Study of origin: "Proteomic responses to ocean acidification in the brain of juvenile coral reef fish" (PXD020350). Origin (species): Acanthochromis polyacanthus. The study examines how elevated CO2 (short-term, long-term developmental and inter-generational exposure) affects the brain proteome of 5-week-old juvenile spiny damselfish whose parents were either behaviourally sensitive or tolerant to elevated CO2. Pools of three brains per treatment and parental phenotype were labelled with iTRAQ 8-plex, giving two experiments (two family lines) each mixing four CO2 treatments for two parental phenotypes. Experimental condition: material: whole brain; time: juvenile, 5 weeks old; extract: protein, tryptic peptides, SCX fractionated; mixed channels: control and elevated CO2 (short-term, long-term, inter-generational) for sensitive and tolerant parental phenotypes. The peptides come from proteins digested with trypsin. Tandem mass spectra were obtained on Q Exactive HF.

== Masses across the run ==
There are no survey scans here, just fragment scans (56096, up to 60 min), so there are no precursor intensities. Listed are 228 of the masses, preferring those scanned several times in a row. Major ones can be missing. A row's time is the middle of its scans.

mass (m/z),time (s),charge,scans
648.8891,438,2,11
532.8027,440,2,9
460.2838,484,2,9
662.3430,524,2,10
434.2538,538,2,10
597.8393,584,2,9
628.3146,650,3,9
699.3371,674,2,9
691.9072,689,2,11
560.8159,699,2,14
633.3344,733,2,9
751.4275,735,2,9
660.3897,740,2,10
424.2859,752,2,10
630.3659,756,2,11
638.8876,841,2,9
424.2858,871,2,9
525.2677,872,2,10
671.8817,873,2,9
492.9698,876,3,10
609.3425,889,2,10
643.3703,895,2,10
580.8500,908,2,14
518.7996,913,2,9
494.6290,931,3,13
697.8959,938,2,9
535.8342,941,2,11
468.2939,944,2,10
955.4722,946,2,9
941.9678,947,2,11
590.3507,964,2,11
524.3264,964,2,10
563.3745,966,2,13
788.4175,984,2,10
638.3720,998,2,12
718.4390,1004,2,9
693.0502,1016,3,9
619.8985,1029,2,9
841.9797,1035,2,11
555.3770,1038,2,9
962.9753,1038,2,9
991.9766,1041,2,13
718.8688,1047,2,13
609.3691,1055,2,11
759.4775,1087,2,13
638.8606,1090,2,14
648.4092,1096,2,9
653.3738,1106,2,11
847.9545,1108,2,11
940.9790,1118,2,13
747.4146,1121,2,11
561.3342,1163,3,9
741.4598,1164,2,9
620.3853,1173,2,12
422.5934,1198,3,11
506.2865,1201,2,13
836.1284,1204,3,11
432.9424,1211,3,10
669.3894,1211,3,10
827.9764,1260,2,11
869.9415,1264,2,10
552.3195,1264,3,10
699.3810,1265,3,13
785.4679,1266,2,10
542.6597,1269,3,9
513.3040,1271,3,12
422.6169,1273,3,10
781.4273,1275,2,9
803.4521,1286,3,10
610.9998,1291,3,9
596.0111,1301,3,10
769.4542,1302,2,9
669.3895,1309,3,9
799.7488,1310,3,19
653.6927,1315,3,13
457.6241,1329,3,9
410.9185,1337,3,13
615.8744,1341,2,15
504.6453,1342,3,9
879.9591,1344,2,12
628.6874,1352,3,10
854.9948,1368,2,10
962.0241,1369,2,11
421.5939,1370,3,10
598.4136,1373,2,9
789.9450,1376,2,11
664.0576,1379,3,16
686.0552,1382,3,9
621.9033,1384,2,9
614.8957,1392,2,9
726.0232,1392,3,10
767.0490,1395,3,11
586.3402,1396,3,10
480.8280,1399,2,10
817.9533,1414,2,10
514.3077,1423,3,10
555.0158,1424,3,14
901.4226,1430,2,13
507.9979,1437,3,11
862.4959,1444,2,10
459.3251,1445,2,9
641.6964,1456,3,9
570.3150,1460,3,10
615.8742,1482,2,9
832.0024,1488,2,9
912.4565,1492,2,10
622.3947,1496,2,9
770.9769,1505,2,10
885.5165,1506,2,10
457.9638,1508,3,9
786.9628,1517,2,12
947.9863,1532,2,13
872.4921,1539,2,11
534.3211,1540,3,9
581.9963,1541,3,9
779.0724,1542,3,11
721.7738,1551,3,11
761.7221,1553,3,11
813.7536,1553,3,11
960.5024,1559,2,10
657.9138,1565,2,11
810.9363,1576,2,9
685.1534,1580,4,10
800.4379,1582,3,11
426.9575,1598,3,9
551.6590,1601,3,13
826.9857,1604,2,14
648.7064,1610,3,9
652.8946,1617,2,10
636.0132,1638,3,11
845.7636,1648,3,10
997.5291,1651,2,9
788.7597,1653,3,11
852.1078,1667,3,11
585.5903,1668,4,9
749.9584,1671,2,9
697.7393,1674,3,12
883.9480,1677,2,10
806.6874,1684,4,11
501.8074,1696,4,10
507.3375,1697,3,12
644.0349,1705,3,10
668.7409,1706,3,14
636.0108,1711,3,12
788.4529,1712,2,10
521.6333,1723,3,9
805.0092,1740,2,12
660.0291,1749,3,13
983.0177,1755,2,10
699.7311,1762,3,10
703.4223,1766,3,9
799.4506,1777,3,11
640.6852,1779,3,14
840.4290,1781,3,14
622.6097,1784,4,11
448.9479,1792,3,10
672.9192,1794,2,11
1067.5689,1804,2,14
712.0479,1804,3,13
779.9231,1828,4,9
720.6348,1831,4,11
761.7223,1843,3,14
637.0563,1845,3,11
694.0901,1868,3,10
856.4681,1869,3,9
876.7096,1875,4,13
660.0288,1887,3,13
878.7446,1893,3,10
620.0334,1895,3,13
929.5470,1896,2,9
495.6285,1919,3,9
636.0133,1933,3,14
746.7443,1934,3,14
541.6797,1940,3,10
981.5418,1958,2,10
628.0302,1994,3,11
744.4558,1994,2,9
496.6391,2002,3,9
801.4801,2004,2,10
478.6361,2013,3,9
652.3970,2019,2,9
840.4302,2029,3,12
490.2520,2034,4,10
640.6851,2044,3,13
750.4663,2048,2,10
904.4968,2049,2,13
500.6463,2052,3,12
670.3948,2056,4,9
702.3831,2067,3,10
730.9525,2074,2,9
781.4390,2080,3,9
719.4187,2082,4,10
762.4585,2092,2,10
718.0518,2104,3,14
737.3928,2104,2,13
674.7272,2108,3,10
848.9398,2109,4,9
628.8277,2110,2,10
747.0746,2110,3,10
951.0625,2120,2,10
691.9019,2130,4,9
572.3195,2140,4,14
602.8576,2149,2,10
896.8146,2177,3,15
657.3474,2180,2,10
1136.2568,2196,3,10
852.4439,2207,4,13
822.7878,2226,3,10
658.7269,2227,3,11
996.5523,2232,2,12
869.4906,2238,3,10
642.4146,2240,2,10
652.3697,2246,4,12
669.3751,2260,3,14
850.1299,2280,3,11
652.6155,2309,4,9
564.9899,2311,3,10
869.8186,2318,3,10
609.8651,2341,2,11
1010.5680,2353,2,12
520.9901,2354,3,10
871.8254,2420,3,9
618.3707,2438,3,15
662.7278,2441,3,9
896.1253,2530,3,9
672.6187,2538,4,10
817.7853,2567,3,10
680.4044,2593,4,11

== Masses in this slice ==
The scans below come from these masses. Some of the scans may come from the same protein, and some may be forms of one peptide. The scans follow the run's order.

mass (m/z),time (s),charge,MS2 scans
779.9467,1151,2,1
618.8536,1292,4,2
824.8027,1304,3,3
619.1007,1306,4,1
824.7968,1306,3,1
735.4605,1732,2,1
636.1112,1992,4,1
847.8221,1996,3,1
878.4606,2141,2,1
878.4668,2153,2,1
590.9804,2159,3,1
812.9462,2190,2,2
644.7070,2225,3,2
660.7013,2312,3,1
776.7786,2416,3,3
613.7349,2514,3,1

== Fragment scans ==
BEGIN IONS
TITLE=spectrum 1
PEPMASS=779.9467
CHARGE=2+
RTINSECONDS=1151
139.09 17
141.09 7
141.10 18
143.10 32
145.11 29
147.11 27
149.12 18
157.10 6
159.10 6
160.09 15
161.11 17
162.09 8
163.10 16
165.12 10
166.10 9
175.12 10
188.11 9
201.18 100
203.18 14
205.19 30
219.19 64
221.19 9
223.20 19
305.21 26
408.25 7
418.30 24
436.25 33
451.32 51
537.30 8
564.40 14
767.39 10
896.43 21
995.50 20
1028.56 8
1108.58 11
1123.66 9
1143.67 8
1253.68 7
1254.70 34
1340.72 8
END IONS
Peak identities: 451.32 [y1], 564.40 [y2], 1123.66 [y7], 436.25 [b1], 537.30 [b2], 767.39 [b4], 896.43 [b5], 995.50 [b6], 1108.58 [b7], 408.25 [a1], 305.21 [tag ion]
Best hit: (itraq8)-MTTEEVIK(itraq8) (fairly confident)
From: Protein phosphatase 1G (A0A3Q1FMG2)

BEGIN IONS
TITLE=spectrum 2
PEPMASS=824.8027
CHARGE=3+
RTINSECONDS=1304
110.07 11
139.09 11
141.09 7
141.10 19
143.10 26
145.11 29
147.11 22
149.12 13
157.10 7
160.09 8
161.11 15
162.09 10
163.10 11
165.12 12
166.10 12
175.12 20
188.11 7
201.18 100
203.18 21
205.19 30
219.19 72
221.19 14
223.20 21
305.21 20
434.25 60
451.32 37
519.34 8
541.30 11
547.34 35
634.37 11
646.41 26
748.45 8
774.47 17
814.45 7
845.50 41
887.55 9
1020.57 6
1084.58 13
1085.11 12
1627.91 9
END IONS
Peak identities: 451.32 [y1], 748.45 [y4], 845.50 [y5], 434.25 [b1], 547.34 [b2], 646.41 [b3], 774.47 [b4], 887.55 [b5], 1627.91 [b12], 814.45 [b12 2+], 634.37 [y3-NH3], 519.34 [a2], 305.21 [tag ion]
Best hit: (itraq8)-ELVQIAGRPTEEPPAEK(itraq8) (confident)
From: Protein phosphatase 1G (A0A3Q1FMG2)

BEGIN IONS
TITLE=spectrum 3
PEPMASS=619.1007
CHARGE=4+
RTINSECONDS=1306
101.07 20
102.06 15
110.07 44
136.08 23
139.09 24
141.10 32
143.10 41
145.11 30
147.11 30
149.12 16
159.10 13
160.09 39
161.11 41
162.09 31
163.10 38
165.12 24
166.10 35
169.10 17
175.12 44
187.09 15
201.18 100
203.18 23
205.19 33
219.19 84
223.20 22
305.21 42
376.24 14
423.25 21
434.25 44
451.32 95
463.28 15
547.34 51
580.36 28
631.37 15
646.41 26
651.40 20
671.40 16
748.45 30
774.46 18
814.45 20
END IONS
Peak identities: 451.32 [y1], 580.36 [y2], 651.40 [y3], 748.45 [y4], 423.25 [y5 2+], 434.25 [b1], 547.34 [b2], 646.41 [b3], 774.46 [b4], 814.45 [b12 2+], 101.07 [imm(Q)], 102.06 [imm(E)], 305.21 [tag ion]
Best hit: (itraq8)-ELVQIAGRPTEEPPAEK(itraq8) at M+1 (confident)
From: Protein phosphatase 1G (A0A3Q1FMG2)

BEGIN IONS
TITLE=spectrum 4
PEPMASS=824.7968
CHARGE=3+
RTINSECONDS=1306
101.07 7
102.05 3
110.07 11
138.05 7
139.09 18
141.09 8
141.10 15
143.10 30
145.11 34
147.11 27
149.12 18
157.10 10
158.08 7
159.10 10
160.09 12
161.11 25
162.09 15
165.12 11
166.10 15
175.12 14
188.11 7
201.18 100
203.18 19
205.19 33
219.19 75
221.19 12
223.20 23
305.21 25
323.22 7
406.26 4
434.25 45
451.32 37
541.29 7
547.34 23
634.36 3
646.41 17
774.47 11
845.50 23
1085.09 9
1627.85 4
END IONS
The same precursor as scan 2 and at about the same time. The peaks in common include that scan's b1, b2, b3, b4, y1 and y5.
Peak identities: 451.32 [y1], 845.50 [y5], 434.25 [b1], 547.34 [b2], 646.41 [b3], 774.47 [b4], 634.36 [y3-NH3], 406.26 [a1], 101.07 [imm(Q)], 102.05 [imm(E)], 305.21 [tag ion]
Best hit: (itraq8)-ELVQIAGRPTEEPPAEK(itraq8) (fairly confident)
From: Protein phosphatase 1G (A0A3Q1FMG2)

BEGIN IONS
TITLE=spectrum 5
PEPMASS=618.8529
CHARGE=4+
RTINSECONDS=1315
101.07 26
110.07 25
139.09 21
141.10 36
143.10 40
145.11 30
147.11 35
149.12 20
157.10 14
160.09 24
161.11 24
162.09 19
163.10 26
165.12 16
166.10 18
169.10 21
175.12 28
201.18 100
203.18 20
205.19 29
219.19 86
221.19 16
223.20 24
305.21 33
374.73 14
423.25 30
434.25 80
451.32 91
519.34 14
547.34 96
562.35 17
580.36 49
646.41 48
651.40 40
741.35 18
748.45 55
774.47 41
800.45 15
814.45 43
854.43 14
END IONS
Same neutral mass as scan 2, at another charge and at about the same time. The peaks in common include scan 2's b1, b2, b3, b4, b12 2+, y1 and y4.
Peak identities: 451.32 [y1], 580.36 [y2], 651.40 [y3], 748.45 [y4], 374.73 [y4 2+], 423.25 [y5 2+], 434.25 [b1], 547.34 [b2], 646.41 [b3], 774.47 [b4], 814.45 [b12 2+], 562.35 [y2-H2O], 519.34 [a2], 141.10 [PA-CO internal], 169.10 [PA internal], 101.07 [imm(Q)], 305.21 [tag ion]
Best hit: (itraq8)-ELVQIAGRPTEEPPAEK(itraq8) (confident)
From: Protein phosphatase 1G (A0A3Q1FMG2)

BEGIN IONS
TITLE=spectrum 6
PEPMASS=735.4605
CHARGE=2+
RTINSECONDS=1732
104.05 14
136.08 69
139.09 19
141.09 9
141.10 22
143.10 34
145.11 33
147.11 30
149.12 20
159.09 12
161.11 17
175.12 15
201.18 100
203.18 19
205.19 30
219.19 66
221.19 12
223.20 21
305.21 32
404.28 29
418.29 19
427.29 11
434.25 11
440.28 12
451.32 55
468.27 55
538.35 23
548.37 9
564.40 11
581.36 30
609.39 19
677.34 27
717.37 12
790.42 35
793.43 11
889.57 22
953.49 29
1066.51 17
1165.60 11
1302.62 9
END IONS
Peak identities: 451.32 [y1], 564.40 [y2], 889.57 [y5], 468.27 [b1], 581.36 [b2], 793.43 [b4], 440.28 [a1], 136.08 [imm(Y)], 305.21 [tag ion]
Best hit: (itraq8)-YLPDIIK(itraq8) (confident)
From: Protein phosphatase 1G (A0A3Q1FMG2)

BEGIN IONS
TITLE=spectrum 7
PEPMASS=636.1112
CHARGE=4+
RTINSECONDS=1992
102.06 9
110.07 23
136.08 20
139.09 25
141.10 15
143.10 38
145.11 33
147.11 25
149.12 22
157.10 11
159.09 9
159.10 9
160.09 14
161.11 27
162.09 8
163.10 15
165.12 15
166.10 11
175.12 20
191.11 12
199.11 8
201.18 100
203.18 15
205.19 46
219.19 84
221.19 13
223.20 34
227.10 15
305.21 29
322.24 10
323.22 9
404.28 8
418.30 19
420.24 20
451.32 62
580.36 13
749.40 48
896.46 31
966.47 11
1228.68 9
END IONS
Peak identities: 451.32 [y1], 580.36 [y2], 420.24 [b1], 749.40 [b4], 896.46 [b5], 102.06 [imm(E)], 305.21 [tag ion]
Best hit: (itraq8)-DSELFLPEFFK(itraq8)EK(itraq8) (fairly confident)
From: Potassium channel tetramerisation domain containing 12.2 (A0A3Q1GVS3)

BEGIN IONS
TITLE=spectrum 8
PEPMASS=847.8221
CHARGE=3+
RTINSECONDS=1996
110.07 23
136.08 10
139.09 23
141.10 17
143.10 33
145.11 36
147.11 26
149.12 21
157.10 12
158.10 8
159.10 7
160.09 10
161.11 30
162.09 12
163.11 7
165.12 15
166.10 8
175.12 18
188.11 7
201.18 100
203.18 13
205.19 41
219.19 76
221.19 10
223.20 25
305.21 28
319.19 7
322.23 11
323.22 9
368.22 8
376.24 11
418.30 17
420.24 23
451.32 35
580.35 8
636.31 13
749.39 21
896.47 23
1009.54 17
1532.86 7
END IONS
The same neutral mass as scan 7, in a different charge state and at about the same time. Recurring here: scan 7's b1, b4, b5, y1 and y2.
Peak identities: 451.32 [y1], 580.35 [y2], 420.24 [b1], 636.31 [b3], 749.39 [b4], 896.47 [b5], 1009.54 [b6], 305.21 [tag ion]
Best hit: (itraq8)-DSELFLPEFFK(itraq8)EK(itraq8) (fairly confident)
From: Potassium channel tetramerisation domain containing 12.2 (A0A3Q1GVS3)

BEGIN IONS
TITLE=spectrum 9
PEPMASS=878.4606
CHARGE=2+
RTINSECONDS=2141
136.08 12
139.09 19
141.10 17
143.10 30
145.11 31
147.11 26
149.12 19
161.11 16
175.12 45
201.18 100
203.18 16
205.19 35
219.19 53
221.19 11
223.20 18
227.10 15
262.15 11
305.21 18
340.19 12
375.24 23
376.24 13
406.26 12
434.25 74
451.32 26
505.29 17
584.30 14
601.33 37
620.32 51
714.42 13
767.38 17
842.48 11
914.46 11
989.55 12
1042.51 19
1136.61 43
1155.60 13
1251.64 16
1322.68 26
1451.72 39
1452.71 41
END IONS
Peak identities: 175.12 [y1], 262.15 [y2], 375.24 [y3], 601.33 [y5], 714.42 [y6], 842.48 [y7], 989.55 [y8], 1136.61 [y9], 1251.64 [y10], 1322.68 [y11], 434.25 [b1], 505.29 [b2], 620.32 [b3], 767.38 [b4], 914.46 [b5], 1042.51 [b6], 1155.60 [b7], 584.30 [y5-NH3], 406.26 [a1], 227.10 [PE internal], 340.19 [LPE internal]
Best hit: (itraq8)-EADFFQLPELSR (confident)
From: Potassium channel tetramerisation domain containing 12.2 (A0A3Q1GVS3)

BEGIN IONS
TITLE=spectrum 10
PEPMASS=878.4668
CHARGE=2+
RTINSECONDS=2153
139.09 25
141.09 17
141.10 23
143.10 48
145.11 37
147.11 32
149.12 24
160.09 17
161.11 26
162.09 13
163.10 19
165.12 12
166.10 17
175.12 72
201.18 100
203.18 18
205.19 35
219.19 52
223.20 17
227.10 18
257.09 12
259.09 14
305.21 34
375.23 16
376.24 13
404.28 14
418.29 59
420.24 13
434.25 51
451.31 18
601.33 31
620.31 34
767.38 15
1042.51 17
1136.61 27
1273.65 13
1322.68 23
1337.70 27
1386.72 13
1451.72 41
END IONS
Same precursor as scan 9 and at about the same time. Shared peaks include scan 9's b3, b4, b6, y1, y3, y5, y9 and y11.
Peak identities: 175.12 [y1], 375.23 [y3], 601.33 [y5], 1136.61 [y9], 1322.68 [y11], 434.25 [b1], 620.31 [b3], 767.38 [b4], 1042.51 [b6], 305.21 [tag ion]
Best hit: (itraq8)-EADFFQLPELSR (confident)
From: Potassium channel tetramerisation domain containing 12.2 (A0A3Q1GVS3)

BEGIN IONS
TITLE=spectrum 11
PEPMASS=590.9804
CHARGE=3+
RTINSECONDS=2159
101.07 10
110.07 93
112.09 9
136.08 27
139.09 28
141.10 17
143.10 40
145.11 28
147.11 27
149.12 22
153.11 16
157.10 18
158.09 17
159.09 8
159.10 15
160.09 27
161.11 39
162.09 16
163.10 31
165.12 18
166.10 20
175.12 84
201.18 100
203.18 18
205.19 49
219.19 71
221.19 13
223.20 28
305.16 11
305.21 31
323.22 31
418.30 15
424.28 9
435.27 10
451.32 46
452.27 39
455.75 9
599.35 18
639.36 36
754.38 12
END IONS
Peak identities: 175.12 [y1], 435.27 [y3], 639.36 [y5], 754.38 [y6], 455.75 [y7 2+], 452.27 [b1], 599.35 [b2], 158.09 [y1-NH3], 305.16 [y2-NH3], 424.28 [a1], 112.09 [imm(R-NH3)], 305.21 [tag ion]
Best hit: (itraq8)-FFFDRDGFLFR (confident)
From: Potassium channel tetramerisation domain containing 12.2 (A0A3Q1GVS3)

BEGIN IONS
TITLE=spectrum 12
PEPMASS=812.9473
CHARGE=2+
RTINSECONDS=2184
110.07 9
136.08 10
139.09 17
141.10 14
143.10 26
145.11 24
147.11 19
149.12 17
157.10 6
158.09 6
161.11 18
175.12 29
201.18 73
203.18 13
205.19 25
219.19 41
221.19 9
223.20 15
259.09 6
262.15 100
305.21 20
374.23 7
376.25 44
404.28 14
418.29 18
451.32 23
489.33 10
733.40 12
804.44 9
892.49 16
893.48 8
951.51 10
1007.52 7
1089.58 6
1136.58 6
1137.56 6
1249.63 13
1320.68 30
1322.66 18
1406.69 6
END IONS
Peak identities: 175.12 [y1], 262.15 [y2], 892.49 [y8], 1007.52 [y9], 1249.63 [y11], 376.25 [b1], 489.33 [b2], 733.40 [b4], 804.44 [b5], 951.51 [b6], 158.09 [y1-NH3], 305.21 [tag ion]
Best hit: (itraq8)-ALEDAFLAIDSR (confident)
From: Protein phosphatase 1G (A0A3Q1FMG2)

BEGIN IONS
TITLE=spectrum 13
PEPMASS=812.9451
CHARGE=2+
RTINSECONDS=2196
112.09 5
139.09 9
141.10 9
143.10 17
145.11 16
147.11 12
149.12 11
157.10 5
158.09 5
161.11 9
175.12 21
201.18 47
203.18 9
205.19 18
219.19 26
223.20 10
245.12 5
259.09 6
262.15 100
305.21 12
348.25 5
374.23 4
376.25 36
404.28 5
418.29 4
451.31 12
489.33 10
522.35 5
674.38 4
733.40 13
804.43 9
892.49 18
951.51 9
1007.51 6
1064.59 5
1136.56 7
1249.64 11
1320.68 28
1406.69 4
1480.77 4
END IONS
The same precursor as scan 12 and at about the same time. Recurring here: that scan's b4, b5, b6, y1, y2, y8, y9 and y11.
Peak identities: 175.12 [y1], 262.15 [y2], 674.38 [y6], 892.49 [y8], 1007.51 [y9], 1136.56 [y10], 1249.64 [y11], 376.25 [b1], 489.33 [b2], 733.40 [b4], 804.43 [b5], 951.51 [b6], 1064.59 [b7], 158.09 [y1-NH3], 245.12 [y2-NH3], 348.25 [a1], 112.09 [imm(R-NH3)], 305.21 [tag ion]
Best hit: (itraq8)-ALEDAFLAIDSR (confident)
From: Protein phosphatase 1G (A0A3Q1FMG2)

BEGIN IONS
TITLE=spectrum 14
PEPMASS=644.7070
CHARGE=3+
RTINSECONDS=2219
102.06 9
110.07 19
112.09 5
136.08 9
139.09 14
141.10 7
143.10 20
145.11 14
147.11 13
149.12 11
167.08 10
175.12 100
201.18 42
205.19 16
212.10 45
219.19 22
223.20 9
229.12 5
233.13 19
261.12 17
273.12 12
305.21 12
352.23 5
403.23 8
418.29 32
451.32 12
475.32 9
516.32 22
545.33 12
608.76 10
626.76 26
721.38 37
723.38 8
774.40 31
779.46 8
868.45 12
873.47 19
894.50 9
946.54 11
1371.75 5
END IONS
Peak identities: 175.12 [y1], 403.23 [y3], 516.32 [y4], 774.40 [y6], 873.47 [y7], 273.12 [y2-NH3], 545.33 [b2-NH3], 102.06 [imm(E)], 112.09 [imm(R-NH3)]
Best hit: (itraq8)-TRPLSSIVEELLDR (fairly confident)
From: Protein phosphatase 1G (A0A3Q1FMG2)

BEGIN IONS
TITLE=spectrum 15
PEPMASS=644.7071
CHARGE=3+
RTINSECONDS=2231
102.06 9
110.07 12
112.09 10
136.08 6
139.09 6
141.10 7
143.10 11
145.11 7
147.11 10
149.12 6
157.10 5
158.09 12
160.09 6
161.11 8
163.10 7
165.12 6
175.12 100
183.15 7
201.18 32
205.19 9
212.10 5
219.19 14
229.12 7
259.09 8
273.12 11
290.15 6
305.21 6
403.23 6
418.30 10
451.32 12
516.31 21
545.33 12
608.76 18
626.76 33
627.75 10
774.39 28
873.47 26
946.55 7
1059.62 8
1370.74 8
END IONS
The same precursor as scan 14 and at about the same time. Shared peaks include that scan's y1, y3, y4, y6 and y7.
Peak identities: 175.12 [y1], 290.15 [y2], 403.23 [y3], 516.31 [y4], 774.39 [y6], 873.47 [y7], 1370.74 [y12], 158.09 [y1-NH3], 273.12 [y2-NH3], 545.33 [b2-NH3], 229.12 [VE internal], 259.09 [EE internal], 102.06 [imm(E)], 112.09 [imm(R-NH3)]
Best hit: (itraq8)-TRPLSSIVEELLDR (confident)
From: Protein phosphatase 1G (A0A3Q1FMG2)

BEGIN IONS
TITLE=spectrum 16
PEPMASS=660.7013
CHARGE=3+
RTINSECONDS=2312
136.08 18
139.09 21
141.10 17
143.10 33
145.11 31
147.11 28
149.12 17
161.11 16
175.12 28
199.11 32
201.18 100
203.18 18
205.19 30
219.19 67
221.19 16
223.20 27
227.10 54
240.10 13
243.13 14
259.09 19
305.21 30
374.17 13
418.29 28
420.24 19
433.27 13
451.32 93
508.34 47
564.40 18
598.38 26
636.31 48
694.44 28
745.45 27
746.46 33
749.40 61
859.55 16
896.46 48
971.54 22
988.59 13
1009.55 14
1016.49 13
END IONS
Against scan 7, the neutral mass is about 561.33 Da lighter. The peaks in common include scan 7's b1, b4, b5 and y1.
Peak identities: 451.32 [y1], 598.38 [y2], 745.45 [y3], 971.54 [y5], 420.24 [b1], 636.31 [b3], 749.40 [b4], 896.46 [b5], 1009.55 [b6], 374.17 [PEF internal], 305.21 [tag ion]
Best hit: (itraq8)-DSELFLPEFFK(itraq8) (confident)
From: Potassium channel tetramerisation domain containing 12.2 (A0A3Q1GVS3)
Another precursor seems to contribute: (itraq8)-LQSILEQAVSVGK(itraq8) (3+), giving 508.34 [y2], 694.44 [y4], 746.46 [b4], 859.55 [b5], 988.59 [b6]

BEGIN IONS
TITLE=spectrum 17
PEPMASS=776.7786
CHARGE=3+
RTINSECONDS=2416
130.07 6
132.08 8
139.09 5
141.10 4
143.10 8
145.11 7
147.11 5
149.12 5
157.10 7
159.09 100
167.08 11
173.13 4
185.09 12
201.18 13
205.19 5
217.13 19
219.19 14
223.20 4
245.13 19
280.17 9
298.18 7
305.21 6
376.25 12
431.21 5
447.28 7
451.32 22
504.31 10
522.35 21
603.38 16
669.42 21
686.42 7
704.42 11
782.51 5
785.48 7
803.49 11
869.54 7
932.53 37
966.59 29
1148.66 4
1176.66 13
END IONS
Peak identities: 451.32 [y1], 522.35 [y2], 669.42 [y3], 782.51 [y4], 869.54 [y5], 966.59 [y6], 376.25 [b1], 447.28 [b2], 504.31 [b3], 603.38 [b4], 704.42 [b5], 803.49 [b6], 932.53 [b7], 1176.66 [b9], 686.42 [b5-H2O], 785.48 [b6-H2O], 1148.66 [a9], 157.10 [GV internal], 167.08 [PS-H2O internal], 185.09 [PS internal], 217.13 [PF-CO internal], 245.13 [PF internal], 280.17 [PSL-H2O internal], 298.18 [PSL internal], 431.21 [PFW internal], 159.09 [imm(W)]
Best hit: (itraq8)-AAGVTVEPFWPSLFAK(itraq8) (confident)
From: Large ribosomal subunit protein P1 (A0A3Q1F923)

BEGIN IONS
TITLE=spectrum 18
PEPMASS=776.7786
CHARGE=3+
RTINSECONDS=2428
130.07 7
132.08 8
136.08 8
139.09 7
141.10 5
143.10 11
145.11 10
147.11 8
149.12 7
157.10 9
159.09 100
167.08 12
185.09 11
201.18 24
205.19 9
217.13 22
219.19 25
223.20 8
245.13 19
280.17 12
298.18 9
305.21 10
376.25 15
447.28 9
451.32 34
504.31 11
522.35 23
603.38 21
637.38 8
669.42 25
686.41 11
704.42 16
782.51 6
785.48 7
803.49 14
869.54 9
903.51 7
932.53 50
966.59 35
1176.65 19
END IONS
The same precursor as scan 17 and at about the same time. The peaks in common include scan 17's b7, b9, y1, y2, y3, y4, y5 and y6.
Peak identities: 451.32 [y1], 522.35 [y2], 669.42 [y3], 782.51 [y4], 869.54 [y5], 966.59 [y6], 376.25 [b1], 447.28 [b2], 504.31 [b3], 603.38 [b4], 704.42 [b5], 803.49 [b6], 932.53 [b7], 1176.65 [b9], 686.41 [b5-H2O], 785.48 [b6-H2O], 157.10 [GV internal], 167.08 [PS-H2O internal], 185.09 [PS internal], 217.13 [PF-CO internal], 245.13 [PF internal], 280.17 [PSL-H2O internal], 298.18 [PSL internal], 159.09 [imm(W)], 305.21 [tag ion]
Best hit: (itraq8)-AAGVTVEPFWPSLFAK(itraq8) (confident)
From: Large ribosomal subunit protein P1 (A0A3Q1F923)

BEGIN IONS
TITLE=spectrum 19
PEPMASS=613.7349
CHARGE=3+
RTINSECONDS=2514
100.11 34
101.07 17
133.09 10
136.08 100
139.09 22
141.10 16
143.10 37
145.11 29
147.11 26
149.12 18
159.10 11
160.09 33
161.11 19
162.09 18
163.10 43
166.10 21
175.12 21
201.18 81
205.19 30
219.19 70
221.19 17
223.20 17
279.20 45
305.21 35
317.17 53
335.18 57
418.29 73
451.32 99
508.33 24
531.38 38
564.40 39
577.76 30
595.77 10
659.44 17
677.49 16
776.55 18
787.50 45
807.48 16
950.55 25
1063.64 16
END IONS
Peak identities: 451.32 [y1], 564.40 [y2], 677.49 [y3], 776.55 [y4], 418.29 [b1], 531.38 [b2], 659.44 [b3], 787.50 [b4], 950.55 [b5], 1063.64 [b6], 101.07 [imm(Q)], 136.08 [imm(Y)], 305.21 [tag ion]
Best hit: (itraq8)-LLQQYLVLLK(itraq8) (confident)
From: Peroxisomal membrane protein 2 (A0A3Q1FFW0)

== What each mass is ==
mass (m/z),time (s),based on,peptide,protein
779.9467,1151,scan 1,(itraq8)-MTTEEVIK(itraq8),Protein phosphatase 1G (A0A3Q1FMG2)
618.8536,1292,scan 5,(itraq8)-ELVQIAGRPTEEPPAEK(itraq8),Protein phosphatase 1G (A0A3Q1FMG2)
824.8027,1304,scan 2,(itraq8)-ELVQIAGRPTEEPPAEK(itraq8),Protein phosphatase 1G (A0A3Q1FMG2)
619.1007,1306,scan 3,(itraq8)-ELVQIAGRPTEEPPAEK(itraq8) at M+1,Protein phosphatase 1G (A0A3Q1FMG2)
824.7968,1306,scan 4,(itraq8)-ELVQIAGRPTEEPPAEK(itraq8),Protein phosphatase 1G (A0A3Q1FMG2)
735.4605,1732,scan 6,(itraq8)-YLPDIIK(itraq8),Protein phosphatase 1G (A0A3Q1FMG2)
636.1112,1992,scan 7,(itraq8)-DSELFLPEFFK(itraq8)EK(itraq8),Potassium channel tetramerisation domain containing 12.2 (A0A3Q1GVS3)
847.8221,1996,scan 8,(itraq8)-DSELFLPEFFK(itraq8)EK(itraq8),Potassium channel tetramerisation domain containing 12.2 (A0A3Q1GVS3)
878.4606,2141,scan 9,(itraq8)-EADFFQLPELSR,Potassium channel tetramerisation domain containing 12.2 (A0A3Q1GVS3)
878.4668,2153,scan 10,(itraq8)-EADFFQLPELSR,Potassium channel tetramerisation domain containing 12.2 (A0A3Q1GVS3)
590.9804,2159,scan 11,(itraq8)-FFFDRDGFLFR,Potassium channel tetramerisation domain containing 12.2 (A0A3Q1GVS3)
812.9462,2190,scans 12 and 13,(itraq8)-ALEDAFLAIDSR,Protein phosphatase 1G (A0A3Q1FMG2)
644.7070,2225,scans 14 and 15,(itraq8)-TRPLSSIVEELLDR,Protein phosphatase 1G (A0A3Q1FMG2)
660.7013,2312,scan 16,(itraq8)-DSELFLPEFFK(itraq8),Potassium channel tetramerisation domain containing 12.2 (A0A3Q1GVS3)
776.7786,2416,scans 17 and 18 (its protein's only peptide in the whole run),(itraq8)-AAGVTVEPFWPSLFAK(itraq8),Large ribosomal subunit protein P1 (A0A3Q1F923) (rests on one peptide)
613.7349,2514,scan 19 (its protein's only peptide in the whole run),(itraq8)-LLQQYLVLLK(itraq8),Peroxisomal membrane protein 2 (A0A3Q1FFW0) (rests on one peptide)

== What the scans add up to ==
- Scans 1, 2, 3, 4, 5, 6, 12, 13, 14 and 15: 5 peptides of Protein phosphatase 1G (A0A3Q1FMG2). These scans cover residues 71-77, 90-126 and 488-501 of its 563 residues.
- Scans 7, 8, 9, 10, 11 and 16: 4 peptides of Potassium channel tetramerisation domain containing 12.2 (A0A3Q1GVS3). These scans cover residues 60-70, 78-90 and 96-107 of its 265 residues.